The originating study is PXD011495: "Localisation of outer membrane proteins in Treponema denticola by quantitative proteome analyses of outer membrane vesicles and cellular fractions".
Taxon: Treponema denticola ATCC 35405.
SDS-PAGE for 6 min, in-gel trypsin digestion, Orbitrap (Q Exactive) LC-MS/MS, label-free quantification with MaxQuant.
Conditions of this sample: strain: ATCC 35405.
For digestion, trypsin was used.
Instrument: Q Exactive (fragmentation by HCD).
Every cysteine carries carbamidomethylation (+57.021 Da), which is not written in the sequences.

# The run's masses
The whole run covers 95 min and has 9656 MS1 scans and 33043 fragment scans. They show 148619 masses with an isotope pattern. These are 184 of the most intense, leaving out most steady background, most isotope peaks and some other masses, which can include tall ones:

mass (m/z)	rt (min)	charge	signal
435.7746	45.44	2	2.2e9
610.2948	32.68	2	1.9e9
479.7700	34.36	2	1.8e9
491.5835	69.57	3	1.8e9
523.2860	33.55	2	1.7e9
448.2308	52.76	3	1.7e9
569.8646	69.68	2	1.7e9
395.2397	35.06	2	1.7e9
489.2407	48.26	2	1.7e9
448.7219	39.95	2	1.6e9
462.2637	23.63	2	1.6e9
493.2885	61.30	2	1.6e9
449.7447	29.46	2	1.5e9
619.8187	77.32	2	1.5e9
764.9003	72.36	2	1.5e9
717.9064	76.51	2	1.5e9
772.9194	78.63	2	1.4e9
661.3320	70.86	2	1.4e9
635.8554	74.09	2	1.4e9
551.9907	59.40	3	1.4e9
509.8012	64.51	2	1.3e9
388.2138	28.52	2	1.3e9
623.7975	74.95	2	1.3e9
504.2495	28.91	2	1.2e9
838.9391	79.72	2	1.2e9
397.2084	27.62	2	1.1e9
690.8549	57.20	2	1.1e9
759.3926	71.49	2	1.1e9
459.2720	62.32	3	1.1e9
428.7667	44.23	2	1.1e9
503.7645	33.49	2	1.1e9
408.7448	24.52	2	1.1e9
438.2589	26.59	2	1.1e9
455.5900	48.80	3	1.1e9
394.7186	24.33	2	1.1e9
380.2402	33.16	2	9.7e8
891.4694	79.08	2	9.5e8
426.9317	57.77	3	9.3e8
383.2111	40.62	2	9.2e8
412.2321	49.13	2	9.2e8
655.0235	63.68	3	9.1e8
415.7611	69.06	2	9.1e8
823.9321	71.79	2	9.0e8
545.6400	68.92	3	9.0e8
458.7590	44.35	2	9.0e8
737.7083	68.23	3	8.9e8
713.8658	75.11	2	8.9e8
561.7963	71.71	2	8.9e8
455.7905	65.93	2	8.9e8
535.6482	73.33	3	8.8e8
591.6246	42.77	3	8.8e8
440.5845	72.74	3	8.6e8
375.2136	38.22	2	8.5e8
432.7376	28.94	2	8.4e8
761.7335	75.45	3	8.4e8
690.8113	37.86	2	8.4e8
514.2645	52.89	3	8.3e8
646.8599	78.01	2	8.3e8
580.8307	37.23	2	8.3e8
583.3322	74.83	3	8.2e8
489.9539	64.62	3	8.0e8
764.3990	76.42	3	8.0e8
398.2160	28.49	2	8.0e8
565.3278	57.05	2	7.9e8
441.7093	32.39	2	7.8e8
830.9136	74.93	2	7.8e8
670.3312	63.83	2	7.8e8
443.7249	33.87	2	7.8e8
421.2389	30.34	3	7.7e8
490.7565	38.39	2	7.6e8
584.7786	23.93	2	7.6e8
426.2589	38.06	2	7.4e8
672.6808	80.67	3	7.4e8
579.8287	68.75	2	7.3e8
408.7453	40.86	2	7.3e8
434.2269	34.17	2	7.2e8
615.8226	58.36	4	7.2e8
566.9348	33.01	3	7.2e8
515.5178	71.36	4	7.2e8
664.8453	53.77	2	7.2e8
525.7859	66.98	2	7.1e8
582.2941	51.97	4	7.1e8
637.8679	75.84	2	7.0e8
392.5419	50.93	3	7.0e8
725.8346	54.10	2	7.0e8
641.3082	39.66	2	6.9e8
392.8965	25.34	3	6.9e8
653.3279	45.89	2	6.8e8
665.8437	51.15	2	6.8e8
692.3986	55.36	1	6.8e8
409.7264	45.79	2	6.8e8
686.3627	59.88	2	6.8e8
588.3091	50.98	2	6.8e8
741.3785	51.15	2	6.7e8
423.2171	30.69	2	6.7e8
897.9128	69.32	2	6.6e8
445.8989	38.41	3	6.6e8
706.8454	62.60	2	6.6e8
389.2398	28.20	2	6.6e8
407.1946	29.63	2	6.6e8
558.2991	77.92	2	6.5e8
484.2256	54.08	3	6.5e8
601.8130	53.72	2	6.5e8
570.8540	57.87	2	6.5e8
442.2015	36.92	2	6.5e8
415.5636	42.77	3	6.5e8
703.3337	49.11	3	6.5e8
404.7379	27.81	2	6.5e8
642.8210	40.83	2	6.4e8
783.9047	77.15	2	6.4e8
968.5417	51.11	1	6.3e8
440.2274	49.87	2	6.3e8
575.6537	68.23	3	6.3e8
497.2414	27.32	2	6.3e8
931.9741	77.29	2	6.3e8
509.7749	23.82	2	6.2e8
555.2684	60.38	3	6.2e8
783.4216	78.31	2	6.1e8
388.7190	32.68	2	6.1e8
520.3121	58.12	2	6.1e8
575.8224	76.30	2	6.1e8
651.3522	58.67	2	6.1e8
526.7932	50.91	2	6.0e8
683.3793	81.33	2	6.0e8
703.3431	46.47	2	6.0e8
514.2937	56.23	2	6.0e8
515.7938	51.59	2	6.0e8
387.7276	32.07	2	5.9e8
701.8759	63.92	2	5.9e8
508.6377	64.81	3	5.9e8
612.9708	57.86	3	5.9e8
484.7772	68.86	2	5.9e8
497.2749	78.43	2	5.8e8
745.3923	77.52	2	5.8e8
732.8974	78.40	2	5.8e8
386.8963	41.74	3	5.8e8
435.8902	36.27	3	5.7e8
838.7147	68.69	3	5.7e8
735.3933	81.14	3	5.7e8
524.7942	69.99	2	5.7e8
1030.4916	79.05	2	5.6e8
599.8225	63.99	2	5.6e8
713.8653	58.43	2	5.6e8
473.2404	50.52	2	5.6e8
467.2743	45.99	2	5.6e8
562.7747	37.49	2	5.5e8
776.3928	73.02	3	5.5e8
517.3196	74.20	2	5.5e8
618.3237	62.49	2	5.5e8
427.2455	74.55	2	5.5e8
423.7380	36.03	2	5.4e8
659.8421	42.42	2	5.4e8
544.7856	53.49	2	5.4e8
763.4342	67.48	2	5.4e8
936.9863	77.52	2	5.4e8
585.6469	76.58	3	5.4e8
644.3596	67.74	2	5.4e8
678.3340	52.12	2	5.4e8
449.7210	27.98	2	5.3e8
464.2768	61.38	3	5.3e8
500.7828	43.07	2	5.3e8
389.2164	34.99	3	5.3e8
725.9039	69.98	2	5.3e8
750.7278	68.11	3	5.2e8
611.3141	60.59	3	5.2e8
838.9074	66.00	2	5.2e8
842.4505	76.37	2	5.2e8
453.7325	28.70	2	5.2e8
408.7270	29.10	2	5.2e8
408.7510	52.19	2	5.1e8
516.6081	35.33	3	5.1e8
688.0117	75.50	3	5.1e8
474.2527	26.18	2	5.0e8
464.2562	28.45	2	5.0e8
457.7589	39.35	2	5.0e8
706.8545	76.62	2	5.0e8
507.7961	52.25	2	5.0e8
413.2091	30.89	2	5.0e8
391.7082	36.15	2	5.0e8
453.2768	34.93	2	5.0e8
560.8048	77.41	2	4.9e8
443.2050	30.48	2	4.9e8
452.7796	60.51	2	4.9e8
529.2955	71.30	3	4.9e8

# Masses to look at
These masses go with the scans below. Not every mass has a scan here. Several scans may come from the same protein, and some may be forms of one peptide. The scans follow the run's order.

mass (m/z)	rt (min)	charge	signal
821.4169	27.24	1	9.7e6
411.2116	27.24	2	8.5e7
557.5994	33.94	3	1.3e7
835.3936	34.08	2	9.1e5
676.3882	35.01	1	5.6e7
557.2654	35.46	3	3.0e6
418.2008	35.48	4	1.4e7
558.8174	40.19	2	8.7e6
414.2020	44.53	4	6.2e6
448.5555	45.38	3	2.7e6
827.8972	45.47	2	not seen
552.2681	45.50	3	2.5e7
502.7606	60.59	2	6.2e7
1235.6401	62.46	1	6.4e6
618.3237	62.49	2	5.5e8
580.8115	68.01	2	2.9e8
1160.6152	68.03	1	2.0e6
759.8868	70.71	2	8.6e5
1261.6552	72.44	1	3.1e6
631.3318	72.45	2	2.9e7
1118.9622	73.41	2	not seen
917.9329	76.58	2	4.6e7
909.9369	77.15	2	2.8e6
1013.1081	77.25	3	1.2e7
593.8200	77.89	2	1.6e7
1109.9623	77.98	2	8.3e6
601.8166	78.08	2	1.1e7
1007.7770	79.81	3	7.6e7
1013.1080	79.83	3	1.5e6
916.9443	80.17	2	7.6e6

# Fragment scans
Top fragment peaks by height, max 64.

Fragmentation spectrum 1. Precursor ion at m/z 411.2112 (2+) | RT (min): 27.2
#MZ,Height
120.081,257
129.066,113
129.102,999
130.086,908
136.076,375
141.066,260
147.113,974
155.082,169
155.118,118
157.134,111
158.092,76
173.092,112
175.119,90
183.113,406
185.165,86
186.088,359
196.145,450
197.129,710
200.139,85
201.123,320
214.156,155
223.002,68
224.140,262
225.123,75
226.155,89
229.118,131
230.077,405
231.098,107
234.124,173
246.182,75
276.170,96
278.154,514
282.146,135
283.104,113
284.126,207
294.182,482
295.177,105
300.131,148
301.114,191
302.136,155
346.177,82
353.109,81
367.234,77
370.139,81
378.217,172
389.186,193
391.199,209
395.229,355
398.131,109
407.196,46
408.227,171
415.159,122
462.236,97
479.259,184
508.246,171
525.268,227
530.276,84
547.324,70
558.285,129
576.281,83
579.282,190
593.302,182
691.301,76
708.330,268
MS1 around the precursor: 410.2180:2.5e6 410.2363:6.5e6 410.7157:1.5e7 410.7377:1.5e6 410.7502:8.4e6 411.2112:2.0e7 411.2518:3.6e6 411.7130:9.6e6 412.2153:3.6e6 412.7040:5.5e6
Peak labels: {"y1+ +K": 147.113, "y2+ +F": 294.182, "y3+ +N": 408.227, "y4+ +A": 479.259, "y5+ +N": 593.302, "y6+ +D": 708.330, "b2+ +LD": 229.118, "y1-H2O+": 129.102, "y1-NH3+": 130.086, "y2-H2O+": 276.170, "y3-NH3+": 391.199, "y4-NH3+": 462.236, "y5-NH3+": 576.281, "y6-NH3+": 691.301, "a2+": 201.123, "internal NAN": 300.131, "internal DNA": 301.114, "internal DNAN": 415.159, "Imm-F": 120.081}
Peptide matches:
1. LDNANFK: 98%

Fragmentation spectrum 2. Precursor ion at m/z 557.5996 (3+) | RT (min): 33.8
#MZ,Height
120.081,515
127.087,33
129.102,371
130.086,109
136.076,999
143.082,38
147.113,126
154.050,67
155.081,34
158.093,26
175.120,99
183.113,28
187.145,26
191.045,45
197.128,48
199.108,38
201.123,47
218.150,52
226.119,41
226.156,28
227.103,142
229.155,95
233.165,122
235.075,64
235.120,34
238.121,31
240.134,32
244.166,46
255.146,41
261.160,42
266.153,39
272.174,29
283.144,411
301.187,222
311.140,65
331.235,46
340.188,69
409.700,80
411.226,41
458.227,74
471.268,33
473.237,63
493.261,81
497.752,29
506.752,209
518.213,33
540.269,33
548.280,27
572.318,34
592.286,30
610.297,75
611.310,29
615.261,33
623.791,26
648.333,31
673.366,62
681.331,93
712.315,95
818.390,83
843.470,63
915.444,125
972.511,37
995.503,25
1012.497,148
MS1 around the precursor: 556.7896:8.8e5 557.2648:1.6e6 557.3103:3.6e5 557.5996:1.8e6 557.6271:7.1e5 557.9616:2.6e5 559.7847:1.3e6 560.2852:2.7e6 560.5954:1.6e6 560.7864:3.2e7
Peak labels: {"y1+ +K": 147.113, "y2+ +P": 244.166, "y3+ +G": 301.187, "y5+ +GD": 473.237, "y6+ +H": 610.297, "y7+ +A": 681.331, "y8+ +H": 818.390, "y8++": 409.700, "y9+ +P": 915.444, "y9++": 458.227, "y10+ +P": 1012.497, "y10++": 506.752, "y12++ +SM(+15.99)": 623.791, "b2+ +YF": 311.140, "y1-H2O+": 129.102, "y1-NH3+": 130.086, "y2-H2O+": 226.156, "y6-H2O+": 592.286, "y10-H2O++": 497.752, "a2+": 283.144, "internal GP-CO": 127.087, "internal GP": 155.081, "internal IS-H2O": 183.113, "internal IS": 201.123, "internal FI-CO": 233.165, "internal SM(+15.99)": 235.075, "internal PH": 235.120, "internal FI": 261.160, "internal PPHAH": 540.269, "internal PHAHGD": 615.261, "Imm-F": 120.081, "Imm-Y": 136.076}
Peptide matches:
1. YFISM(+15.99)PPHAHGDGPK via the M+1 peak: 99%

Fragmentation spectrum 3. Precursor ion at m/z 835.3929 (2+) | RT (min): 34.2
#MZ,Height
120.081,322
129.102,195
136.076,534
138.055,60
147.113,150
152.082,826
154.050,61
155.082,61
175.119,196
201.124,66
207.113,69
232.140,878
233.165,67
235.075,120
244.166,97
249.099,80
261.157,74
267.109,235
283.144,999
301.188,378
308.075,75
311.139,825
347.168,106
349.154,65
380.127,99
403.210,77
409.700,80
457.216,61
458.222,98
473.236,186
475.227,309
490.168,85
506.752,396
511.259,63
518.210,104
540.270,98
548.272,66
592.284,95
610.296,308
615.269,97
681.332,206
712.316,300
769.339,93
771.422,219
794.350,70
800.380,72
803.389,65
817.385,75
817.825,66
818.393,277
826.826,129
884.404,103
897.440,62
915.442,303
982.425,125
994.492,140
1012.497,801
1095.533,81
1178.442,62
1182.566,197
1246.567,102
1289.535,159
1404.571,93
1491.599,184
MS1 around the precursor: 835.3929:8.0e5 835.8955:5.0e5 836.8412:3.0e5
Peak labels: {"y1+ +K": 147.113, "y2+ +P": 244.166, "y3+ +G": 301.188, "y5+ +GD": 473.236, "y6+ +H": 610.296, "y7+ +A": 681.332, "y8+ +H": 818.393, "y8++": 409.700, "y9+ +P": 915.442, "y9++": 458.222, "y10+ +P": 1012.497, "y10++": 506.752, "y12+ +SM(+15.99)": 1246.567, "b2+ +YF": 311.139, "b4+ +IS": 511.259, "y1-H2O+": 129.102, "y6-H2O+": 592.284, "y8-H2O+": 800.380, "y9-H2O+": 897.440, "y10-H2O+": 994.492, "y11-CH4SO+": 1095.533, "y12-CH4SO+": 1182.566, "y12-NH3++": 615.269, "a2+": 283.144, "internal GP": 155.082, "internal IS": 201.124, "internal SM(+15.99)": 235.075, "internal PPHA": 403.210, "internal PPHAH": 540.270, "Imm-F": 120.081, "Imm-Y": 136.076}
Peptide matches:
1. YFISM(+15.99)PPHAHGDGPK: 99%

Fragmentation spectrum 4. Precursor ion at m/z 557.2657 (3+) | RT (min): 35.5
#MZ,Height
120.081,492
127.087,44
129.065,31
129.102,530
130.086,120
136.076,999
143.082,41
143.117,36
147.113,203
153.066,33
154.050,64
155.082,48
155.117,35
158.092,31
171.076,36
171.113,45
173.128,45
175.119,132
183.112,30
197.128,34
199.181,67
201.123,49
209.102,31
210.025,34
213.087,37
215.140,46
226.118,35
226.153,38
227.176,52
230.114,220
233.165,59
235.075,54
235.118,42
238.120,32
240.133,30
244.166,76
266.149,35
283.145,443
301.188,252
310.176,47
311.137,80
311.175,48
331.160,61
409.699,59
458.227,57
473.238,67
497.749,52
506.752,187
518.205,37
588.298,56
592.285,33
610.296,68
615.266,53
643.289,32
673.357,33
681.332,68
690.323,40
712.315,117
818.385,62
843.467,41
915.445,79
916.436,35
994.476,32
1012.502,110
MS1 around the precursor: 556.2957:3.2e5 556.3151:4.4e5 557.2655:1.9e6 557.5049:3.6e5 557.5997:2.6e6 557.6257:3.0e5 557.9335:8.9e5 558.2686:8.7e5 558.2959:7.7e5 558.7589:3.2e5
The same neutral mass as scan 3, in a different charge state. Recurring here: scan 3's y6+, y7+, y8+, y8++, y9+, y9++, y10+ and y10++.
Peak labels: {"y1+ +K": 147.113, "y2+ +P": 244.166, "y3+ +G": 301.188, "y5+ +GD": 473.238, "y6+ +H": 610.296, "y7+ +A": 681.332, "y8+ +H": 818.385, "y8++": 409.699, "y9+ +P": 915.445, "y9++": 458.227, "y10+ +P": 1012.502, "y10++": 506.752, "b2+ +YF": 311.137, "y1-H2O+": 129.102, "y1-NH3+": 130.086, "y2-H2O+": 226.153, "y6-H2O+": 592.285, "y10-H2O++": 497.749, "a2+": 283.145, "internal GP-CO": 127.087, "internal GP": 155.082, "internal IS-CO": 173.128, "internal IS-H2O": 183.112, "internal IS": 201.123, "internal HA": 209.102, "internal SM(+15.99)": 235.075, "internal PH": 235.118, "internal PHAHGD": 615.266, "Imm-F": 120.081, "Imm-Y": 136.076}
Peptide matches:
1. YFISM(+15.99)PPHAHGDGPK: 99%

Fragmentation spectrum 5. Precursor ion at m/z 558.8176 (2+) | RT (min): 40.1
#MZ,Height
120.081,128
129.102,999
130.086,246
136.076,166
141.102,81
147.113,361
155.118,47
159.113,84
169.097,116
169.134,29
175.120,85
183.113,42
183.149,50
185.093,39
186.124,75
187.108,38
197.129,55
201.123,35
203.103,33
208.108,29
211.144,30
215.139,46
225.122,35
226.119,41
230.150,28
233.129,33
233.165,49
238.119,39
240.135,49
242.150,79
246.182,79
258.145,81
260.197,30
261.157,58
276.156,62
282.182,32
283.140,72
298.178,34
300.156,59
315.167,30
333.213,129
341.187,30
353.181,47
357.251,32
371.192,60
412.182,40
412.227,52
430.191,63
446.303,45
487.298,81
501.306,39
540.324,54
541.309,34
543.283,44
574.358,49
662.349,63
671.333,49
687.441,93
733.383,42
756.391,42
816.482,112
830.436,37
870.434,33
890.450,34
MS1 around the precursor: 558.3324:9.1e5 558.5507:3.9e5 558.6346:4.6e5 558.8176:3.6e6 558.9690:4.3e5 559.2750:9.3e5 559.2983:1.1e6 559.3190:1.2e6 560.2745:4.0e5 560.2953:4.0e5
Peak labels: {"y1+ +K": 147.113, "y2+ +V": 246.182, "y3+ +S": 333.213, "y4+ +I": 446.303, "y5+ +Q": 574.358, "y6+ +I": 687.441, "y7+ +E": 816.482, "y9++ +GK": 501.306, "b4+": 430.191, "b5+ +I": 543.283, "b6+ +Q": 671.333, "y1-H2O+": 129.102, "y1-NH3+": 130.086, "b3-H2O+": 283.140, "b4-H2O+": 412.182, "internal GKE": 315.167, "internal EIQ-H2O": 353.181, "internal EIQ": 371.192}
Peptide matches:
1. DGKEIQISVK: 99%

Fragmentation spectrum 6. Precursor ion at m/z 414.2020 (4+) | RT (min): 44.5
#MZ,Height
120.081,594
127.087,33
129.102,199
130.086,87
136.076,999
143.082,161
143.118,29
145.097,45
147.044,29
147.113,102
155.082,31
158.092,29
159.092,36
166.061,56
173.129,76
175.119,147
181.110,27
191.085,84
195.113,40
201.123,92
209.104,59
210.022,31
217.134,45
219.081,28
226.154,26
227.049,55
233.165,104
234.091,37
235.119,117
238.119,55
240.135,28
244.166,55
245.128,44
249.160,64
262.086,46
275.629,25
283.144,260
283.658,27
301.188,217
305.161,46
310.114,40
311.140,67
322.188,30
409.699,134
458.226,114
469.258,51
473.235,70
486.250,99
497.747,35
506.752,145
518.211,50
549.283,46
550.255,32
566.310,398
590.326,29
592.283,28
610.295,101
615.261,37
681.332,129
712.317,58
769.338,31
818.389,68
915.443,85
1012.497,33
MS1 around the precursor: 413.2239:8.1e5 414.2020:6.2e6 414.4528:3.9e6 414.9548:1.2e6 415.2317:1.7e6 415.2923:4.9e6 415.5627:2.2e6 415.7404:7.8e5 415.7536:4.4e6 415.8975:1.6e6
Relative to scan 3, the neutral mass is about 15.99 Da lighter. Recurring here: that scan's y6+, y7+, y8+, y8++, y9+, y9++, y10+ and y10++.
Peak labels: {"y1+ +K": 147.113, "y2+ +P": 244.166, "y3+ +G": 301.188, "y5+ +GD": 473.235, "y6+ +H": 610.295, "y7+ +A": 681.332, "y8+ +H": 818.389, "y8++": 409.699, "y9+ +P": 915.443, "y9++": 458.226, "y10+ +P": 1012.497, "y10++": 506.752, "b2+ +YF": 311.140, "y1-H2O+": 129.102, "y1-NH3+": 130.086, "y2-H2O+": 226.154, "y6-H2O+": 592.283, "y10-H2O++": 497.747, "a2+": 283.144, "internal GP-CO": 127.087, "internal GP": 155.082, "internal IS-CO": 173.129, "internal HA-CO": 181.110, "internal SM-CO": 191.085, "internal PP": 195.113, "internal IS": 201.123, "internal HA": 209.104, "internal SM": 219.081, "internal PH": 235.119, "internal HGD": 310.114, "internal PHAHGD": 615.261, "Imm-F": 120.081, "Imm-Y": 136.076}
Peptide matches:
1. YFISMPPHAHGDGPK: 99%

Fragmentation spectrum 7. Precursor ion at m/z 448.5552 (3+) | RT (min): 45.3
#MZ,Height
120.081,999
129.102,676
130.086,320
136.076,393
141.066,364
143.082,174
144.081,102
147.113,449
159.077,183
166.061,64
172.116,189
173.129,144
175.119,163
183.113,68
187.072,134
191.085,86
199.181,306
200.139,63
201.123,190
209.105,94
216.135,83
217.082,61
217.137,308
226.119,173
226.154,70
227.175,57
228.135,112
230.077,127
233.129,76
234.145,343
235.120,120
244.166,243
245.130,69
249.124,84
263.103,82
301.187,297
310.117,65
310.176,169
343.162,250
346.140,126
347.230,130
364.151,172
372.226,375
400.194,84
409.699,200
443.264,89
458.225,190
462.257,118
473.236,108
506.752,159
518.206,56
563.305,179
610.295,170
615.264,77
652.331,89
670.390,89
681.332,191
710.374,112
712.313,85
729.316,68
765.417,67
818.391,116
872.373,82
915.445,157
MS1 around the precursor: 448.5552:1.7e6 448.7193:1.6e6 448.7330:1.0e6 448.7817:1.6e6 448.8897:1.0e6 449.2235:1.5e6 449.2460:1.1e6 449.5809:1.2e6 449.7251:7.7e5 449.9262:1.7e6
Against scan 6, the neutral mass is about 310.14 Da lighter. The peaks in common include scan 6's y5+, y6+, y7+, y8+, y8++, y9+, y9++ and y10++.
Peak labels: {"y1+ +K": 147.113, "y2+ +P": 244.166, "y3+ +G": 301.187, "y5+ +GD": 473.236, "y6+ +H": 610.295, "y7+ +A": 681.332, "y8+ +H": 818.391, "y8++": 409.699, "y9+ +P": 915.445, "y9++": 458.225, "y10++ +P": 506.752, "b2+ +IS": 201.123, "y1-H2O+": 129.102, "y1-NH3+": 130.086, "y2-H2O+": 226.154, "b2-H2O+": 183.113, "a2+": 173.129, "internal GDG": 230.077, "internal HGD": 310.117, "internal PHAHGD": 615.264}
Peptide matches:
1. ISMPPHAHGDGPK: 99%

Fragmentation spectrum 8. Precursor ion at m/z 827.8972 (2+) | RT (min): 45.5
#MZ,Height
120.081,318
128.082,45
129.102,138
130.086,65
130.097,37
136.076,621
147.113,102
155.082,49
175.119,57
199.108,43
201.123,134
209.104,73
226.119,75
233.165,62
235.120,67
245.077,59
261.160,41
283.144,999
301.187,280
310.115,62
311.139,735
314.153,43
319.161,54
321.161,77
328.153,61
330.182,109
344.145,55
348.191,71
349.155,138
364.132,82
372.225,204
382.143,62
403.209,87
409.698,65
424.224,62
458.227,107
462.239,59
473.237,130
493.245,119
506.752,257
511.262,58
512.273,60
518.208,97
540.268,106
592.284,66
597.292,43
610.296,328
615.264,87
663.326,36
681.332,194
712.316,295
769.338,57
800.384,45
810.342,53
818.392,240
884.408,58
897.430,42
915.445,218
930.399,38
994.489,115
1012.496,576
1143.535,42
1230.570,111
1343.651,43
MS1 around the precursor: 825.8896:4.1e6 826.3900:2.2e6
Peak labels: {"y1+ +K": 147.113, "y3+ +GP": 301.187, "y5+ +GD": 473.237, "y6+ +H": 610.296, "y7+ +A": 681.332, "y8+ +H": 818.392, "y8++": 409.698, "y9+ +P": 915.445, "y9++": 458.227, "y10+ +P": 1012.496, "y10++": 506.752, "y11+ +M": 1143.535, "y12+ +S": 1230.570, "y13+ +I": 1343.651, "b2+ +YF": 311.139, "b3+ +I": 424.224, "y1-H2O+": 129.102, "y1-NH3+": 130.086, "y6-H2O+": 592.284, "y7-H2O+": 663.326, "y8-H2O+": 800.384, "y9-H2O+": 897.430, "y10-H2O+": 994.489, "b4-H2O+": 493.245, "a2+": 283.144, "internal GP": 155.082, "internal IS": 201.123, "internal HA": 209.104, "internal FI-CO": 233.165, "internal PH": 235.120, "internal FI": 261.160, "internal HGD": 310.115, "internal FIS-H2O": 330.182, "internal FIS": 348.191, "internal PPHA": 403.209, "internal PPHAH": 540.268, "internal PPHAHG": 597.292, "internal PHAHGD": 615.264, "Imm-F": 120.081, "Imm-Y": 136.076}
Peptide matches:
1. YFISMPPHAHGDGPK via the M+1 peak: 99%

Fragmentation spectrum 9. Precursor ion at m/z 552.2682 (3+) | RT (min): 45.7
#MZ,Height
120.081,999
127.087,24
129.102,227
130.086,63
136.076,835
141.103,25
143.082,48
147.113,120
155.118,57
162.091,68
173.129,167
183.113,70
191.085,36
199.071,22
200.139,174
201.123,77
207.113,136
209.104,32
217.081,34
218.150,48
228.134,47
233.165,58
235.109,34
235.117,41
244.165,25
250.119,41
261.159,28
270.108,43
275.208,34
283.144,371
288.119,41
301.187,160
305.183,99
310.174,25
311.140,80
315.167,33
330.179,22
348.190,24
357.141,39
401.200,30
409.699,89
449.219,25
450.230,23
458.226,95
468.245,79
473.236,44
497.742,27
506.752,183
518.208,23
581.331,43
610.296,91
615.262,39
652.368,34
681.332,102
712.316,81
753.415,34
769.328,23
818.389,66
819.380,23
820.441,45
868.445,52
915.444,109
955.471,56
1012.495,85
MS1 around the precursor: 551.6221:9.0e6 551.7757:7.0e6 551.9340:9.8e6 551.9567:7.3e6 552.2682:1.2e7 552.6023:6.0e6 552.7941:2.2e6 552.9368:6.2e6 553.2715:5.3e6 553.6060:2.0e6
Peak labels: {"y1+ +K": 147.113, "y2+ +P": 244.165, "y3+ +G": 301.187, "y5+ +GD": 473.236, "y6+ +H": 610.296, "y7+ +A": 681.332, "y8+ +H": 818.389, "y8++": 409.699, "y9+ +P": 915.444, "y9++": 458.226, "y10+ +P": 1012.495, "y10++": 506.752, "b2+ +YF": 311.140, "y1-H2O+": 129.102, "y1-NH3+": 130.086, "y9-H2O++": 449.219, "y10-H2O++": 497.742, "a2+": 283.144, "internal IS-CO": 173.129, "internal IS-H2O": 183.113, "internal IS": 201.123, "internal HA": 209.104, "internal FI-CO": 233.165, "internal PH": 235.117, "internal FI": 261.159, "internal DGP": 270.108, "internal FIS-H2O": 330.179, "internal FIS": 348.190, "internal PHAHGD": 615.262, "Imm-F": 120.081, "Imm-Y": 136.076}
Peptide matches:
1. YFISMPPHAHGDGPK via the M+1 peak: 99%

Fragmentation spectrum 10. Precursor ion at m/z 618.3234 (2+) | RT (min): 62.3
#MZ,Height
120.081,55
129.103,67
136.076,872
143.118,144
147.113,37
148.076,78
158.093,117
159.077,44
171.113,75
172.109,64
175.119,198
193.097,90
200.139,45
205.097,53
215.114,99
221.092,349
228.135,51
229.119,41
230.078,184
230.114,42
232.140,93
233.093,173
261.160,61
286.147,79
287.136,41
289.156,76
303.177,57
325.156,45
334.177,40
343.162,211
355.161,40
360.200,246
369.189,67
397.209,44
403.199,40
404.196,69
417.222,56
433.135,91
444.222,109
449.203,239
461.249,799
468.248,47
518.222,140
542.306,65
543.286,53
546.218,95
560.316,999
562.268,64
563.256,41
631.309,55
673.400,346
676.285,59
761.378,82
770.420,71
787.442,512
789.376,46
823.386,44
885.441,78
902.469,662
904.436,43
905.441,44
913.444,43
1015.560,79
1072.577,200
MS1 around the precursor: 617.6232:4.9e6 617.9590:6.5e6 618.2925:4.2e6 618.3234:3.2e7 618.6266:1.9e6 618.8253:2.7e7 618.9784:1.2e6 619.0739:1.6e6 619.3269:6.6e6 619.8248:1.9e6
Peak labels: {"y1+ +R": 175.119, "y2+ +G": 232.140, "y3+ +A": 303.177, "y4+ +G": 360.200, "y5+ +T": 461.249, "y6+ +V": 560.316, "y7+ +L": 673.400, "y8+ +N": 787.442, "y9+ +D": 902.469, "y10+ +I": 1015.560, "y11+ +G": 1072.577, "b2+ +YG": 221.092, "b3+ +I": 334.177, "b4+ +D": 449.203, "y1-NH3+": 158.093, "y2-NH3+": 215.114, "y5-NH3+": 444.222, "y6-H2O+": 542.306, "y6-NH3+": 543.286, "y8-NH3+": 770.420, "y9-NH3+": 885.441, "b5-NH3+": 546.218, "a2+": 193.097, "internal GI-CO": 143.118, "internal TG": 159.077, "internal GI": 171.113, "internal NL-CO": 200.139, "internal NL": 228.135, "internal ID": 229.119, "internal DN": 230.078, "internal TGA": 230.114, "internal TGAG": 287.136, "internal IDN": 343.162, "Imm-Y": 136.076}
Peptide matches:
1. YGIDNLVTGAGR: 99%

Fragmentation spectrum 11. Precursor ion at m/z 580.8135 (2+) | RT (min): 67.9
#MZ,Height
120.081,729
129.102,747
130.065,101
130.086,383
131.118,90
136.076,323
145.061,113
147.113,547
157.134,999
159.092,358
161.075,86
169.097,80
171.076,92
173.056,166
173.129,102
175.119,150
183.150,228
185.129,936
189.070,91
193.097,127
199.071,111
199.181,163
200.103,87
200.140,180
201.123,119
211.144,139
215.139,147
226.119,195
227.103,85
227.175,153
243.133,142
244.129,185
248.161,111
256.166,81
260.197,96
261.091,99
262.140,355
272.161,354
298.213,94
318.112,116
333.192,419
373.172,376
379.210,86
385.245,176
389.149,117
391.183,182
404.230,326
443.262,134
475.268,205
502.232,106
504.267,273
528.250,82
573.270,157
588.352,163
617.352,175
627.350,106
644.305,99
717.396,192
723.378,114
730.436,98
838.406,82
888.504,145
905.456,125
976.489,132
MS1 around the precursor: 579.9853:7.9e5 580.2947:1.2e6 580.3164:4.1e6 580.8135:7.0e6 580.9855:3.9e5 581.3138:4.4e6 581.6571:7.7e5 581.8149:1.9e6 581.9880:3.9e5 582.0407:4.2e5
Peak labels: {"y1+ +K": 147.113, "y2+ +W": 333.192, "y3+ +A": 404.230, "y4+ +A": 475.268, "y5+ +L": 588.352, "y6+ +E": 717.396, "y8+ +GM": 905.456, "y9+ +A": 976.489, "b2+ +LA": 185.129, "b3+ +A": 256.166, "b6+ +GME": 573.270, "y1-H2O+": 129.102, "y1-NH3+": 130.086, "a2+": 157.134, "internal AAG": 200.103, "internal GME": 318.112, "internal AGME": 389.149, "Imm-W": 159.092}
Peptide matches:
1. LAAGMELAAWK: 99%

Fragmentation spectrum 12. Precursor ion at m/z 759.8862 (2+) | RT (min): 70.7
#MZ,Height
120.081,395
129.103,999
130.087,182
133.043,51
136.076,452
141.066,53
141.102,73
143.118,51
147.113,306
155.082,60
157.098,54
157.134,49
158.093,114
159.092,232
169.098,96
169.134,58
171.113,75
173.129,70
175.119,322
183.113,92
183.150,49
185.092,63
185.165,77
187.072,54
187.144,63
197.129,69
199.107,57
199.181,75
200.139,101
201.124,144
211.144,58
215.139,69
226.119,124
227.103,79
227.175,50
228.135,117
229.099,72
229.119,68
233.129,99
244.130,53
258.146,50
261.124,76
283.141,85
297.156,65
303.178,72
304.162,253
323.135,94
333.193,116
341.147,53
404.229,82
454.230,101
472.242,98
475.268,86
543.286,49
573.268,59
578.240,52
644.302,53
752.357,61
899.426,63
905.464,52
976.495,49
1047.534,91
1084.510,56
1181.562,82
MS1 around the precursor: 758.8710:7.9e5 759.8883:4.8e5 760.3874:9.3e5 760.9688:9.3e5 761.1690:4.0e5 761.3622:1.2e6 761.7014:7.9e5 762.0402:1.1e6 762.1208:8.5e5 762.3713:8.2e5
Compared with scan 11, the neutral mass is about 358.15 Da heavier. The peaks in common include that scan's y1+, y2+, y3+, y4+, y8+ and y9+.
Peak labels: {"y1+ +K": 147.113, "y2+ +W": 333.193, "y3+ +A": 404.229, "y4+ +A": 475.268, "y8+": 905.464, "y9+ +A": 976.495, "y10+ +A": 1047.534, "b4+": 472.242, "y1-H2O+": 129.103, "y1-NH3+": 130.087, "b3-H2O+": 341.147, "b4-H2O+": 454.230, "Imm-W": 159.092}
Peptide matches:
1. DN(+0.98)KLAAGMELAAWK: 90%
2. DKN(+0.98)LAAGMELAAWK: 5%
These differ by one swap of neighbours.

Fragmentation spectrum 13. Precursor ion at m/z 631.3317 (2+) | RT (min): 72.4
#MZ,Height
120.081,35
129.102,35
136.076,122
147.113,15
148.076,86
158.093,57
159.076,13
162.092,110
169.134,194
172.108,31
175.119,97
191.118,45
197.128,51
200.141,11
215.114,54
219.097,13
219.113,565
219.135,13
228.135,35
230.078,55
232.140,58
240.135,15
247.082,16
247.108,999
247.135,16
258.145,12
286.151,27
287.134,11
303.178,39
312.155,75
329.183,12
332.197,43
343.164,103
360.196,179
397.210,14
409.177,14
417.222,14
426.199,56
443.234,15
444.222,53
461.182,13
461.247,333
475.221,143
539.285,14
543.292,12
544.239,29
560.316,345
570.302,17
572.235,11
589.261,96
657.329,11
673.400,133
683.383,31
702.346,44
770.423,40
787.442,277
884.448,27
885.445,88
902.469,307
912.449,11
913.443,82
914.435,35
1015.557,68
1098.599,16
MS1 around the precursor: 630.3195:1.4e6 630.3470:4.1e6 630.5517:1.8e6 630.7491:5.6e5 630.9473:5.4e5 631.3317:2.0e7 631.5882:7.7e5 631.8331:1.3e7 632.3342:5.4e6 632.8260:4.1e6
Against scan 10, the neutral mass is about 26.02 Da heavier. Recurring here: that scan's y1+, y2+, y3+, y5+, y6+, y7+, y8+ and y10+. Moved by the same mass: scan 10's b2+ to 247.108, b3+ to 360.196, b4+ to 475.221.
Peak labels: {"y1+ +R": 175.119, "y2+ +G": 232.140, "y3+ +A": 303.178, "y5+ +TG": 461.247, "y6+ +V": 560.316, "y7+ +L": 673.400, "y8+ +N": 787.442, "y10+ +ID": 1015.557, "b2+ +(+26.02)-YG": 247.108, "b3+ +I": 360.196, "b4+ +D": 475.221, "b5+ +N": 589.261, "b6+ +L": 702.346, "b8+ +VT": 902.469, "y1-NH3+": 158.093, "y2-NH3+": 215.114, "y3-NH3+": 286.151, "y5-H2O+": 443.234, "y5-NH3+": 444.222, "y6-NH3+": 543.292, "y8-NH3+": 770.423, "b5-NH3+": 572.235, "b8-H2O+": 884.448, "b8-NH3+": 885.445, "a1+": 162.092, "a2+": 219.113, "a3+": 332.197, "internal TG": 159.076, "internal NL-CO": 200.141, "internal NL": 228.135, "internal DN": 230.078, "internal VTG-H2O": 240.135, "internal VTG": 258.145, "internal TGAG": 287.134, "internal VTGA": 329.183, "internal IDN": 343.164, "Imm-Y": 136.076}
Peptide matches:
1. (+26.02)-YGIDNLVTGAGR: 85%

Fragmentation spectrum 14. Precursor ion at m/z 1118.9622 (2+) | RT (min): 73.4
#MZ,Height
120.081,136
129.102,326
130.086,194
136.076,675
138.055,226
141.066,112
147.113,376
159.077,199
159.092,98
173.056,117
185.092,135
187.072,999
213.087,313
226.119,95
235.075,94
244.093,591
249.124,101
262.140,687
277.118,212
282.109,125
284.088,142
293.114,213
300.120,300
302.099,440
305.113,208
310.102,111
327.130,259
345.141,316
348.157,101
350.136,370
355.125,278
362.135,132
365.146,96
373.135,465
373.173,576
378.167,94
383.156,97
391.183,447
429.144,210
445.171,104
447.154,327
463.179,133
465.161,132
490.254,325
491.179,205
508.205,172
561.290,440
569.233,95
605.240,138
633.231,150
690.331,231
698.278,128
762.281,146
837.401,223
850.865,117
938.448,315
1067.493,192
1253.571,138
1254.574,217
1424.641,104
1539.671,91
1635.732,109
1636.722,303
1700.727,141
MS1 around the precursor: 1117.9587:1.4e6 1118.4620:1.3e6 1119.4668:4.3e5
Peak labels: {"y1+ +K": 147.113, "y2+ +D": 262.140, "y3+ +E": 391.183, "y4+ +V": 490.254, "y5+ +A": 561.290, "y6+ +E": 690.331, "y7+ +F": 837.401, "y8+ +T": 938.448, "y9+ +E": 1067.493, "y10+ +W": 1253.571, "b2+ +AD": 187.072, "b3+ +G": 244.093, "b4+ +E": 373.135, "y1-H2O+": 129.102, "y1-NH3+": 130.086, "y3-H2O+": 373.173, "b4-H2O+": 355.125, "a2+": 159.077, "a4+": 345.141, "internal DG": 173.056, "internal PD-CO": 185.092, "internal PD": 213.087, "internal SM(+15.99)": 235.075, "internal TF": 249.124, "internal FE": 277.118, "internal PDS-H2O": 282.109, "internal DGE-H2O": 284.088, "internal EY": 293.114, "internal PDS": 300.120, "internal DGE": 302.099, "internal FEA": 348.157, "internal GEY": 350.136, "internal ETF": 378.167, "internal PDSM(+15.99)": 447.154, "internal DGEY": 465.161, "internal PDSM(+15.99)W": 633.231, "internal PDSM(+15.99)WE": 762.281, "Imm-F": 120.081, "Imm-Y": 136.076, "Imm-W": 159.092, "y10+ isotope": 1254.574}
Peptide matches:
1. ADGEYPDSM(+15.99)WETFEAVEDK via the M+2 peak: 99%

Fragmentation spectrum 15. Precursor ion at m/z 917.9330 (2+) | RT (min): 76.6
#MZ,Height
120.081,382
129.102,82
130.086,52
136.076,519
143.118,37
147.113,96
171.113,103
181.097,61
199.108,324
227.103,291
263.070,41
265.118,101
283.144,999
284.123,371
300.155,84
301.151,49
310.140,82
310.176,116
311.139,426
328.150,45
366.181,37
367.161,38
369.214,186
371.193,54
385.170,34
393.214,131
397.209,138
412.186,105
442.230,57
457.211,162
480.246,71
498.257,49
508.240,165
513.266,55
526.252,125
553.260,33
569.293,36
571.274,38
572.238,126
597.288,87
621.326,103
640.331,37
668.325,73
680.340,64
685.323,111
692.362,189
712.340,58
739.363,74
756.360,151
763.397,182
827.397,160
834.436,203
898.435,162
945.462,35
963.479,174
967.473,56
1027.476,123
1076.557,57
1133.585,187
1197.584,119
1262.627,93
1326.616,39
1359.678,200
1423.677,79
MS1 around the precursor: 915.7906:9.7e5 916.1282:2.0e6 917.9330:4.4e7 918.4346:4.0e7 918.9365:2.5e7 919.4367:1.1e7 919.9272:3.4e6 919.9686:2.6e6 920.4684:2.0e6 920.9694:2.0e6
Peak labels: {"y1+ +K": 147.113, "y2+ +Y": 310.176, "y3+ +M(+15.99)": 457.211, "y4+ +D": 572.238, "y5+ +L": 685.323, "y6+ +A": 756.360, "y7+ +A": 827.397, "y8+ +A": 898.435, "y9+ +E": 1027.476, "y11+ +GL": 1197.584, "y12+ +E": 1326.616, "y13+ +P": 1423.677, "y13++": 712.340, "b2+ +FY": 311.139, "b3+ +T": 412.186, "y1-H2O+": 129.102, "y1-NH3+": 130.086, "y3-CH4SO+": 393.214, "y4-CH4SO+": 508.240, "y5-CH4SO+": 621.326, "y6-CH4SO+": 692.362, "y7-CH4SO+": 763.397, "y8-CH4SO+": 834.436, "y9-CH4SO+": 963.479, "y10-CH4SO+": 1076.557, "y11-CH4SO+": 1133.585, "y12-CH4SO+": 1262.627, "y13-CH4SO+": 1359.678, "y13-CH4SO++": 680.340, "a2+": 283.144, "internal GL-CO": 143.118, "internal GL": 171.113, "internal TP-H2O": 181.097, "internal TP": 199.108, "internal PE": 227.103, "internal DM(+15.99)": 263.070, "internal YT": 265.118, "internal PEG": 284.123, "internal EGL": 300.155, "internal TPE-H2O": 310.140, "internal TPE": 328.150, "internal GLEA": 371.193, "internal TPEG": 385.170, "internal PEGL": 397.209, "internal PEGLE": 526.252, "internal PEGLEA": 597.288, "Imm-F": 120.081, "Imm-Y": 136.076}
Peptide matches:
1. FYTPEGLEAAALDM(+15.99)YK: 99%

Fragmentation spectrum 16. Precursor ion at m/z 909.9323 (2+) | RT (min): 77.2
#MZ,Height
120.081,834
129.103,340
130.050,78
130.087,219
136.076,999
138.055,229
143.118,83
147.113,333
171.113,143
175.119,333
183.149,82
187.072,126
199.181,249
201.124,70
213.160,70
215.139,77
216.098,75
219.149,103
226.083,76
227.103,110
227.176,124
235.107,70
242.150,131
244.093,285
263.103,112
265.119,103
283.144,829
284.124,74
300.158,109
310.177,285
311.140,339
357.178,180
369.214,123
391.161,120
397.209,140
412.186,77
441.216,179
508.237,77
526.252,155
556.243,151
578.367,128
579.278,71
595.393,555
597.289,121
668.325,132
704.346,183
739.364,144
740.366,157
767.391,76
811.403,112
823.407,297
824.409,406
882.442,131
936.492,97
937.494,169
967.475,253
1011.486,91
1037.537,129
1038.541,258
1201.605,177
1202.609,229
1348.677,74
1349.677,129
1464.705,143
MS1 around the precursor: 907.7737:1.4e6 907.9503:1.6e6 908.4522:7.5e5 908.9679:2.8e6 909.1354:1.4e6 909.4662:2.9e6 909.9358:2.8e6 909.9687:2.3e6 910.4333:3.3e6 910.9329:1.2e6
Against scan 15, the neutral mass is about 16.00 Da lighter. Shared peaks include that scan's b2+, b3+, y1+ and y2+. Shifted by that mass: that scan's y3+ to 441.216, y4+ to 556.243, y6+ to 740.366, y7+ to 811.403, y8+ to 882.442.
Peak labels: {"y1+ +K": 147.113, "y2+ +Y": 310.177, "y3+ +M": 441.216, "y4+ +D": 556.243, "y6+ +AL": 740.366, "y7+ +A": 811.403, "y8+ +A": 882.442, "y9+ +E": 1011.486, "y13++": 704.346, "b2+ +FY": 311.140, "b3+ +T": 412.186, "y1-H2O+": 129.103, "y1-NH3+": 130.087, "a2+": 283.144, "internal PEG": 284.124, "internal EGL": 300.158, "internal PEGL": 397.209, "internal PEGLE": 526.252, "internal PEGLEA": 597.289, "Imm-F": 120.081, "Imm-Y": 136.076}
Peptide matches:
1. FYTPEGLEAAALDMYK: 99%

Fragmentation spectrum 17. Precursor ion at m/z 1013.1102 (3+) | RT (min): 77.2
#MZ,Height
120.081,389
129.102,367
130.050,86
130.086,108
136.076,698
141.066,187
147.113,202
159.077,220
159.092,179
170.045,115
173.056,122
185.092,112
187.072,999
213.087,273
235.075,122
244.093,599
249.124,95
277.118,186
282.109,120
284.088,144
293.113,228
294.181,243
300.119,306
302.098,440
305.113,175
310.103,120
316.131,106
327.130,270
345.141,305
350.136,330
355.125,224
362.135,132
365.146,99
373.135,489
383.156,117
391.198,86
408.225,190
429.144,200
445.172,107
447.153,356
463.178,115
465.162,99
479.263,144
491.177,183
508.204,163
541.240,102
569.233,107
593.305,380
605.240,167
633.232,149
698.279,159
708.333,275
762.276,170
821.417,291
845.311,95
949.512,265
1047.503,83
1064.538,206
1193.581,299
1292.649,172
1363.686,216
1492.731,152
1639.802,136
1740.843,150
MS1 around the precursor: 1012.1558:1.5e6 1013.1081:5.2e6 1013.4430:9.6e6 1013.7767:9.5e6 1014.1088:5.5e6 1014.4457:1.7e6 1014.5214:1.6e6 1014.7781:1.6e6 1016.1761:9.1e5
Compared with scan 1, this peptide measures about 2215.90 Da heavier. Shared peaks include that scan's y1+, y2+, y3+, y4+, y5+ and y6+.
Peak labels: {"y1+ +K": 147.113, "y2+ +F": 294.181, "y3+ +N": 408.225, "y4+ +A": 479.263, "y5+ +N": 593.305, "y6+ +D": 708.333, "y7+ +L": 821.417, "y8+ +K": 949.512, "y9+ +D": 1064.538, "y10+ +E": 1193.581, "y11+ +V": 1292.649, "y12+ +A": 1363.686, "y13+ +E": 1492.731, "y14+ +F": 1639.802, "y15+ +T": 1740.843, "b2+ +AD": 187.072, "b3+ +G": 244.093, "b4+ +E": 373.135, "y1-H2O+": 129.102, "y1-NH3+": 130.086, "y3-NH3+": 391.198, "y9-NH3+": 1047.503, "b4-H2O+": 355.125, "a2+": 159.077, "a4+": 345.141, "internal DG": 173.056, "internal PD-CO": 185.092, "internal PD": 213.087, "internal SM(+15.99)": 235.075, "internal TF": 249.124, "internal FE": 277.118, "internal PDS-H2O": 282.109, "internal DGE-H2O": 284.088, "internal EY": 293.113, "internal PDS": 300.119, "internal DGE": 302.098, "internal WE": 316.131, "internal GEY": 350.136, "internal PDSM(+15.99)": 447.153, "internal DGEY": 465.162, "internal PDSM(+15.99)W": 633.232, "internal PDSM(+15.99)WE": 762.276, "Imm-F": 120.081, "Imm-Y": 136.076, "Imm-W": 159.092}
Peptide matches:
1. ADGEYPDSM(+15.99)WETFEAVEDKLDNANFK: 99%

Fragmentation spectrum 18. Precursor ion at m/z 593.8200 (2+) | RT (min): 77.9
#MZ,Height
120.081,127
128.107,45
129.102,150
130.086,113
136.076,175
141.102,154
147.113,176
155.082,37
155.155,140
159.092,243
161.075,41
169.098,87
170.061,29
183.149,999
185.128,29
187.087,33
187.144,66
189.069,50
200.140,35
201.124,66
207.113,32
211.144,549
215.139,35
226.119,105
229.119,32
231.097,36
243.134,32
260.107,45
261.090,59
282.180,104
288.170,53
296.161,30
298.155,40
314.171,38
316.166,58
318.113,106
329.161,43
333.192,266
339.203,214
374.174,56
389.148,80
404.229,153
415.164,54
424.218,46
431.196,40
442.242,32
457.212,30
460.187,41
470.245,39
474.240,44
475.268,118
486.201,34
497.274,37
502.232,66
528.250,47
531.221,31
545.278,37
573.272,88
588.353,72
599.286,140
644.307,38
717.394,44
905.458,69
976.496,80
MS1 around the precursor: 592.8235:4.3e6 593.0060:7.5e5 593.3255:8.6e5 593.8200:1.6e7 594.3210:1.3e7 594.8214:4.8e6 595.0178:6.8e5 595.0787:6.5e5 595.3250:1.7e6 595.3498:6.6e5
Relative to scan 11, the neutral mass is about 26.01 Da heavier. Shared peaks include that scan's y1+, y2+, y3+, y4+, y5+, y6+, y8+ and y9+. Shifted by that mass: scan 11's b2+ to 211.144, b3+ to 282.180, b6+ to 599.286.
Peak labels: {"y1+ +K": 147.113, "y2+ +W": 333.192, "y3+ +A": 404.229, "y4+ +A": 475.268, "y5+ +L": 588.353, "y6+ +E": 717.394, "y8+ +GM": 905.458, "y9+ +A": 976.496, "b2+ +(+26.02)-LA": 211.144, "b3+ +A": 282.180, "b4+ +G": 339.203, "b5+ +M": 470.245, "b6+ +E": 599.286, "y1-H2O+": 129.102, "y1-NH3+": 130.086, "y2-NH3+": 316.166, "a2+": 183.149, "internal GM-CO": 161.075, "internal LA": 185.128, "internal GM": 189.069, "internal EL-CO": 215.139, "internal EL": 243.134, "internal AGM": 260.107, "internal ME": 261.090, "internal ELA-H2O": 296.161, "internal ELA": 314.171, "internal GME": 318.113, "internal AAW": 329.161, "internal MEL": 374.174, "internal AGME": 389.148, "internal GMEL": 431.196, "Imm-W": 159.092}
Peptide matches:
1. (+26.02)-LAAGMELAAWK: 90%

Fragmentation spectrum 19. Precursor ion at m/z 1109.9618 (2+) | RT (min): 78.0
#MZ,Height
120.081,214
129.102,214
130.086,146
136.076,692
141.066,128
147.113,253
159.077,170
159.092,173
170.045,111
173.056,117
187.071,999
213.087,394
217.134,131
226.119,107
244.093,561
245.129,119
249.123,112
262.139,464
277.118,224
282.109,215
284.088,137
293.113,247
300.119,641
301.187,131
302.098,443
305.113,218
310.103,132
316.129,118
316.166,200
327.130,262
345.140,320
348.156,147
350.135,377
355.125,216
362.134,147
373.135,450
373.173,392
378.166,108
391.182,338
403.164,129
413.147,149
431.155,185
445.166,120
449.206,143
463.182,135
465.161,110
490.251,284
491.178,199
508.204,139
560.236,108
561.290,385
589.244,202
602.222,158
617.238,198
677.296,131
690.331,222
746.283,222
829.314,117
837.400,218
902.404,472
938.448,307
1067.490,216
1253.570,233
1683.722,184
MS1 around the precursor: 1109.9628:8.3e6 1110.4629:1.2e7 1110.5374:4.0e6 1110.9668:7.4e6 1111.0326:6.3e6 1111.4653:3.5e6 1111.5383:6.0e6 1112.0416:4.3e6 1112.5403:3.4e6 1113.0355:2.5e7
Compared with scan 17, this peptide measures about 818.40 Da lighter. The peaks in common include that scan's b2+, b3+, b4+ and y1+.
Peak labels: {"y1+ +K": 147.113, "y2+ +D": 262.139, "y3+ +E": 391.182, "y4+ +V": 490.251, "y5+ +A": 561.290, "y6+ +E": 690.331, "y7+ +F": 837.400, "y8+ +T": 938.448, "y9+ +E": 1067.490, "y10+ +W": 1253.570, "y14+": 1683.722, "b2+ +AD": 187.071, "b3+ +G": 244.093, "b4+ +E": 373.135, "y1-H2O+": 129.102, "y1-NH3+": 130.086, "y3-H2O+": 373.173, "b4-H2O+": 355.125, "a2+": 159.077, "a4+": 345.140, "internal DG": 173.056, "internal PD": 213.087, "internal TF": 249.123, "internal FE": 277.118, "internal PDS-H2O": 282.109, "internal DGE-H2O": 284.088, "internal EY": 293.113, "internal PDS": 300.119, "internal DGE": 302.098, "internal WE": 316.129, "internal FEA": 348.156, "internal GEY": 350.135, "internal ETF": 378.166, "internal TFEA": 449.206, "internal YPDS": 463.182, "internal DGEY": 465.161, "internal PDSMW": 617.238, "internal PDSMWE": 746.283, "Imm-F": 120.081, "Imm-Y": 136.076, "Imm-W": 159.092}
Peptide matches:
1. ADGEYPDSMWETFEAVEDK: 99%

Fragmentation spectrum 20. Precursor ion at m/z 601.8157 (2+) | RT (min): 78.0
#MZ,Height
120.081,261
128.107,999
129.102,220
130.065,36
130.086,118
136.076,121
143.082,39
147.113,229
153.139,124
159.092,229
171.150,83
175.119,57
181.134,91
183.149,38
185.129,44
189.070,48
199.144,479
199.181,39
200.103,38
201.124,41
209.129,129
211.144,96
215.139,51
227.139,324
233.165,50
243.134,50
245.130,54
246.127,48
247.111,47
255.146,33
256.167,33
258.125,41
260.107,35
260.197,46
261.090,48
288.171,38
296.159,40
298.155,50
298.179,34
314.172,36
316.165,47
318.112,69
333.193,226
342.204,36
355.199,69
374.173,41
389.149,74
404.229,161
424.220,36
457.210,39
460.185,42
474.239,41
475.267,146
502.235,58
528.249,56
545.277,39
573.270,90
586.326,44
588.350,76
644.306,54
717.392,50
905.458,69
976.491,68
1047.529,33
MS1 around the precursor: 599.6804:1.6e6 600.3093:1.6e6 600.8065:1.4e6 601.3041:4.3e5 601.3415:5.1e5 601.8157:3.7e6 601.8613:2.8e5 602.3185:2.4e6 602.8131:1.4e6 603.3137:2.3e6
Relative to scan 11, the neutral mass is about 42.00 Da heavier. Recurring here: that scan's y1+, y2+, y3+, y4+, y5+, y6+, y8+ and y9+. Shifted by that mass: that scan's b2+ to 227.139, b3+ to 298.179.
Peak labels: {"y1+ +K": 147.113, "y2+ +W": 333.193, "y3+ +A": 404.229, "y4+ +A": 475.267, "y5+ +L": 588.350, "y6+ +E": 717.392, "y8+ +GM": 905.458, "y9+ +A": 976.491, "y10+ +A": 1047.529, "b2+ +(+42.01)-LA": 227.139, "b3+ +A": 298.179, "b4+ +G": 355.199, "y1-H2O+": 129.102, "y1-NH3+": 130.086, "y2-NH3+": 316.165, "b2-H2O+": 209.129, "a1+": 128.107, "a2+": 199.144, "internal AA": 143.082, "internal LA": 185.129, "internal GM": 189.070, "internal AAG": 200.103, "internal EL-CO": 215.139, "internal EL": 243.134, "internal LAA": 256.167, "internal AW": 258.125, "internal AGM": 260.107, "internal ME": 261.090, "internal ELA-H2O": 296.159, "internal ELA": 314.172, "internal GME": 318.112, "internal MEL": 374.173, "internal AGME": 389.149, "Imm-W": 159.092}
Peptide matches:
1. (+42.01)-LAAGMELAAWK: 90%

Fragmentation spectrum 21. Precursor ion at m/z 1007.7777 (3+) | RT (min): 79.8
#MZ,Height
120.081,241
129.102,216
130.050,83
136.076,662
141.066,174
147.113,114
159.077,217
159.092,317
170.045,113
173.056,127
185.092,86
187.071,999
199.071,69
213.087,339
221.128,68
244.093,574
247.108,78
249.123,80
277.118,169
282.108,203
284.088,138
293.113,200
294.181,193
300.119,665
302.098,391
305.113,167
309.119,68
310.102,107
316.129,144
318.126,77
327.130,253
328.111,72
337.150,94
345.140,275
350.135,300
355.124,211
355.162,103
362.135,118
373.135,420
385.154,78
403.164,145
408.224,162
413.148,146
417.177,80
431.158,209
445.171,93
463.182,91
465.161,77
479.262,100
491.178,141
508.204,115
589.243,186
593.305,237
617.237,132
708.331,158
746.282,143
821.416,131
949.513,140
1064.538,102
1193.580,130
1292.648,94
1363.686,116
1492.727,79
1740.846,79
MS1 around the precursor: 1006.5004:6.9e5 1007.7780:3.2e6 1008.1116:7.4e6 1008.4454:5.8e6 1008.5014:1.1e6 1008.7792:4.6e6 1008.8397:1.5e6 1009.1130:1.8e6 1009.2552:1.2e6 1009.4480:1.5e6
Against scan 17, the neutral mass is about 16.00 Da lighter. The peaks in common include scan 17's y7+, y8+, y9+, y10+, y11+, y12+, y13+ and y15+.
Peak labels: {"y1+ +K": 147.113, "y2+ +F": 294.181, "y3+ +N": 408.224, "y4+ +A": 479.262, "y5+ +N": 593.305, "y6+ +D": 708.331, "y7+ +L": 821.416, "y8+ +K": 949.513, "y9+ +D": 1064.538, "y10+ +E": 1193.580, "y11+ +V": 1292.648, "y12+ +A": 1363.686, "y13+ +E": 1492.727, "y15+ +TF": 1740.846, "b2+ +AD": 187.071, "b3+ +G": 244.093, "b4+ +E": 373.135, "y1-H2O+": 129.102, "b4-H2O+": 355.124, "a2+": 159.077, "a4+": 345.140, "internal DG": 173.056, "internal PD-CO": 185.092, "internal PD": 213.087, "internal TF-CO": 221.128, "internal TF": 249.123, "internal FE": 277.118, "internal PDS-H2O": 282.108, "internal DGE-H2O": 284.088, "internal EY": 293.113, "internal PDS": 300.119, "internal DGE": 302.098, "internal WE": 316.129, "internal MW": 318.126, "internal GEY": 350.135, "internal WET": 417.177, "internal PDSM": 431.158, "internal YPDS": 463.182, "internal DGEY": 465.161, "internal PDSMW": 617.237, "internal PDSMWE": 746.282, "Imm-F": 120.081, "Imm-Y": 136.076, "Imm-W": 159.092}
Peptide matches:
1. ADGEYPDSMWETFEAVEDKLDNANFK: 99%

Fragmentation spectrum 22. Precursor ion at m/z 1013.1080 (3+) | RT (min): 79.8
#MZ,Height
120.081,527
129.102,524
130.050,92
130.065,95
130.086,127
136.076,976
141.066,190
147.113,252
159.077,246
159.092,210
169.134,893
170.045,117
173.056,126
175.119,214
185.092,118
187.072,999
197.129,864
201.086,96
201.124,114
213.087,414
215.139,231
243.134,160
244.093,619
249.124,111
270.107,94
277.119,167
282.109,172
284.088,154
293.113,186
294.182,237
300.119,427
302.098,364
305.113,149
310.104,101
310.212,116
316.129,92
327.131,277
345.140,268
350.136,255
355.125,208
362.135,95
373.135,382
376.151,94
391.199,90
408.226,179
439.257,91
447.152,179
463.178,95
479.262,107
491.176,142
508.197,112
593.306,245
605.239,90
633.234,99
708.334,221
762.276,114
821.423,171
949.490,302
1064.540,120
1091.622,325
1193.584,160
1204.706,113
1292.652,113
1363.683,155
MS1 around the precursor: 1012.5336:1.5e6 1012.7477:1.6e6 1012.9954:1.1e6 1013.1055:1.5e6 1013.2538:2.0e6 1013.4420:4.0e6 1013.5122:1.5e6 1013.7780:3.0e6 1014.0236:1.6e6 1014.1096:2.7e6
Same precursor as scan 17, but 3 min later. Shared peaks include scan 17's y4+, y5+, y6+, y7+, y9+, y10+, y11+ and y12+.
Peak labels: {"y1+ +K": 147.113, "y2+ +F": 294.182, "y3+ +N": 408.226, "y4+ +A": 479.262, "y5+ +N": 593.306, "y6+ +D": 708.334, "y7+ +L": 821.423, "y9+ +DK": 1064.540, "y10+ +E": 1193.584, "y11+ +V": 1292.652, "y12+ +A": 1363.683, "b2+ +AD": 187.072, "b3+ +G": 244.093, "b4+ +E": 373.135, "y1-H2O+": 129.102, "y1-NH3+": 130.086, "y3-NH3+": 391.199, "b4-H2O+": 355.125, "a2+": 159.077, "a4+": 345.140, "internal DG": 173.056, "internal PD-CO": 185.092, "internal EA": 201.086, "internal PD": 213.087, "internal TF": 249.124, "internal FE": 277.119, "internal PDS-H2O": 282.109, "internal DGE-H2O": 284.088, "internal EY": 293.113, "internal PDS": 300.119, "internal DGE": 302.098, "internal WE": 316.129, "internal GEY": 350.136, "internal YPD": 376.151, "internal PDSM(+15.99)": 447.152, "internal PDSM(+15.99)W": 633.234, "internal PDSM(+15.99)WE": 762.276, "Imm-F": 120.081, "Imm-Y": 136.076, "Imm-W": 159.092}
Peptide matches:
1. ADGEYPDSM(+15.99)WETFEAVEDKLDNANFK: 99%

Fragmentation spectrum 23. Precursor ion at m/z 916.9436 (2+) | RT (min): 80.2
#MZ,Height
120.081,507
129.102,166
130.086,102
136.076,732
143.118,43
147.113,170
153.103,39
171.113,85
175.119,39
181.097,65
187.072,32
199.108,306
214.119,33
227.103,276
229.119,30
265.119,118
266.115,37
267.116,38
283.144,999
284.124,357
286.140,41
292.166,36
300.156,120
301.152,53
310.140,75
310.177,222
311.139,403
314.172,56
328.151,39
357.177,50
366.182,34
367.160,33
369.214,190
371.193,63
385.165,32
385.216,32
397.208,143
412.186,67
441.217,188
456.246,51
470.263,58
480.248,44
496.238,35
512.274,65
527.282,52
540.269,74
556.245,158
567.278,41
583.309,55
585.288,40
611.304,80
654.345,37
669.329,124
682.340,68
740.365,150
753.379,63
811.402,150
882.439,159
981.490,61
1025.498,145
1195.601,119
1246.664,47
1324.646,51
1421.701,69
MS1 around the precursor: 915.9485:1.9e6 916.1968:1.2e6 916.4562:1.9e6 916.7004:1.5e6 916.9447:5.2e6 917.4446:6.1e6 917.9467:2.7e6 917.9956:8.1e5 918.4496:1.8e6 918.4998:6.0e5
Against scan 16, the neutral mass is about 14.02 Da heavier. Shared peaks include that scan's b3+, y1+, y2+, y3+, y4+, y6+, y7+ and y8+. Moved by the same mass: that scan's y9+ to 1025.498.
Peak labels: {"y1+ +K": 147.113, "y2+ +Y": 310.177, "y3+ +M": 441.217, "y4+ +D": 556.245, "y5+ +L": 669.329, "y6+ +A": 740.365, "y7+ +A": 811.402, "y8+ +A": 882.439, "y9+ +E(+14.02)": 1025.498, "y11+ +GL": 1195.601, "y12+ +E": 1324.646, "y13+ +P": 1421.701, "b2+ +FY": 311.139, "b3+ +T": 412.186, "y1-H2O+": 129.102, "y1-NH3+": 130.086, "y2-H2O+": 292.166, "a2+": 283.144, "internal GL-CO": 143.118, "internal GL": 171.113, "internal TP-H2O": 181.097, "internal EG": 187.072, "internal TP": 199.108, "internal AAA": 214.119, "internal PE": 227.103, "internal LD": 229.119, "internal YT": 265.119, "internal PEG-H2O": 266.115, "internal PEG": 284.124, "internal E(+14.02)AA": 286.140, "internal EGL": 300.156, "internal TPE-H2O": 310.140, "internal GLE(+14.02)": 314.172, "internal TPE": 328.151, "internal E(+14.02)AAA": 357.177, "internal AALD": 371.193, "internal PEGL": 397.208, "internal PEGLE(+14.02)": 540.269, "internal PEGLE(+14.02)A": 611.304, "Imm-F": 120.081, "Imm-Y": 136.076}
Peptide matches:
1. FYTPEGLE(+14.02)AAALDMYK: 90%

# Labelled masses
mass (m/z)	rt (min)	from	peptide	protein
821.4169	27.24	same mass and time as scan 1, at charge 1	LDNANFK	Outer membrane hemin-binding protein A (Q73L10)
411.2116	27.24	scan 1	LDNANFK	Outer membrane hemin-binding protein A (Q73L10)
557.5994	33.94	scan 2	YFISM(+15.99)PPHAHGDGPK via the M+1 peak	Outer membrane hemin-binding protein A (Q73L10)
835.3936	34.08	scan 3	YFISM(+15.99)PPHAHGDGPK	Outer membrane hemin-binding protein A (Q73L10)
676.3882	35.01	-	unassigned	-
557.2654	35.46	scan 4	YFISM(+15.99)PPHAHGDGPK	Outer membrane hemin-binding protein A (Q73L10)
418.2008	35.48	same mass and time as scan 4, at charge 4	YFISM(+15.99)PPHAHGDGPK	Outer membrane hemin-binding protein A (Q73L10)
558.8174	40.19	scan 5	DGKEIQISVK	Outer membrane hemin-binding protein A (Q73L10)
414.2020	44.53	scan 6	YFISMPPHAHGDGPK	Outer membrane hemin-binding protein A (Q73L10)
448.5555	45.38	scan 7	ISMPPHAHGDGPK	Outer membrane hemin-binding protein A (Q73L10)
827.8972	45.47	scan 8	YFISMPPHAHGDGPK via the M+1 peak	Outer membrane hemin-binding protein A (Q73L10)
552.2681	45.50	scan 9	YFISMPPHAHGDGPK via the M+1 peak	Outer membrane hemin-binding protein A (Q73L10)
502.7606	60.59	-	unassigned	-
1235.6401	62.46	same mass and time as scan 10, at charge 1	YGIDNLVTGAGR	Outer membrane hemin-binding protein A (Q73L10)
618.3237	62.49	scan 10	YGIDNLVTGAGR	Outer membrane hemin-binding protein A (Q73L10)
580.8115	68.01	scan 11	LAAGMELAAWK	Outer membrane hemin-binding protein A (Q73L10)
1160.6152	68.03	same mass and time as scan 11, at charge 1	LAAGMELAAWK	Outer membrane hemin-binding protein A (Q73L10)
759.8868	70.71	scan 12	DN(+0.98)KLAAGMELAAWK	Outer membrane hemin-binding protein A (Q73L10)
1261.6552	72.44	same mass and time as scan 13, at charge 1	(+26.02)-YGIDNLVTGAGR	Outer membrane hemin-binding protein A (Q73L10)
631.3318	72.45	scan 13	(+26.02)-YGIDNLVTGAGR	Outer membrane hemin-binding protein A (Q73L10)
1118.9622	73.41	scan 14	ADGEYPDSM(+15.99)WETFEAVEDK via the M+2 peak	Outer membrane hemin-binding protein A (Q73L10)
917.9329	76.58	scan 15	FYTPEGLEAAALDM(+15.99)YK	Outer membrane hemin-binding protein A (Q73L10)
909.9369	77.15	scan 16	FYTPEGLEAAALDMYK	Outer membrane hemin-binding protein A (Q73L10)
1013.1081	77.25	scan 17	ADGEYPDSM(+15.99)WETFEAVEDKLDNANFK	Outer membrane hemin-binding protein A (Q73L10)
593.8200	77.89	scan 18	(+26.02)-LAAGMELAAWK	Outer membrane hemin-binding protein A (Q73L10)
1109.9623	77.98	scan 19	ADGEYPDSMWETFEAVEDK	Outer membrane hemin-binding protein A (Q73L10)
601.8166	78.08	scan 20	(+42.01)-LAAGMELAAWK	Outer membrane hemin-binding protein A (Q73L10)
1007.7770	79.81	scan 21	ADGEYPDSMWETFEAVEDKLDNANFK	Outer membrane hemin-binding protein A (Q73L10)
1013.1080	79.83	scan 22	ADGEYPDSM(+15.99)WETFEAVEDKLDNANFK	Outer membrane hemin-binding protein A (Q73L10)
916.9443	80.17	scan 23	FYTPEGLE(+14.02)AAALDMYK	Outer membrane hemin-binding protein A (Q73L10)

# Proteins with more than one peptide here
- Scans 1, 2, 3, 4, 5, 6, 7, 8, 9, 10, 11, 12, 13, 14, 15, 16, 17, 18, 19, 20, 21, 22 and 23: 10 peptides of Outer membrane hemin-binding protein A (TDE_2056, Q73L10). These scans cover residues 32-45, 73-88, 110-119, 127-167 and 176-187 of its 403 residues.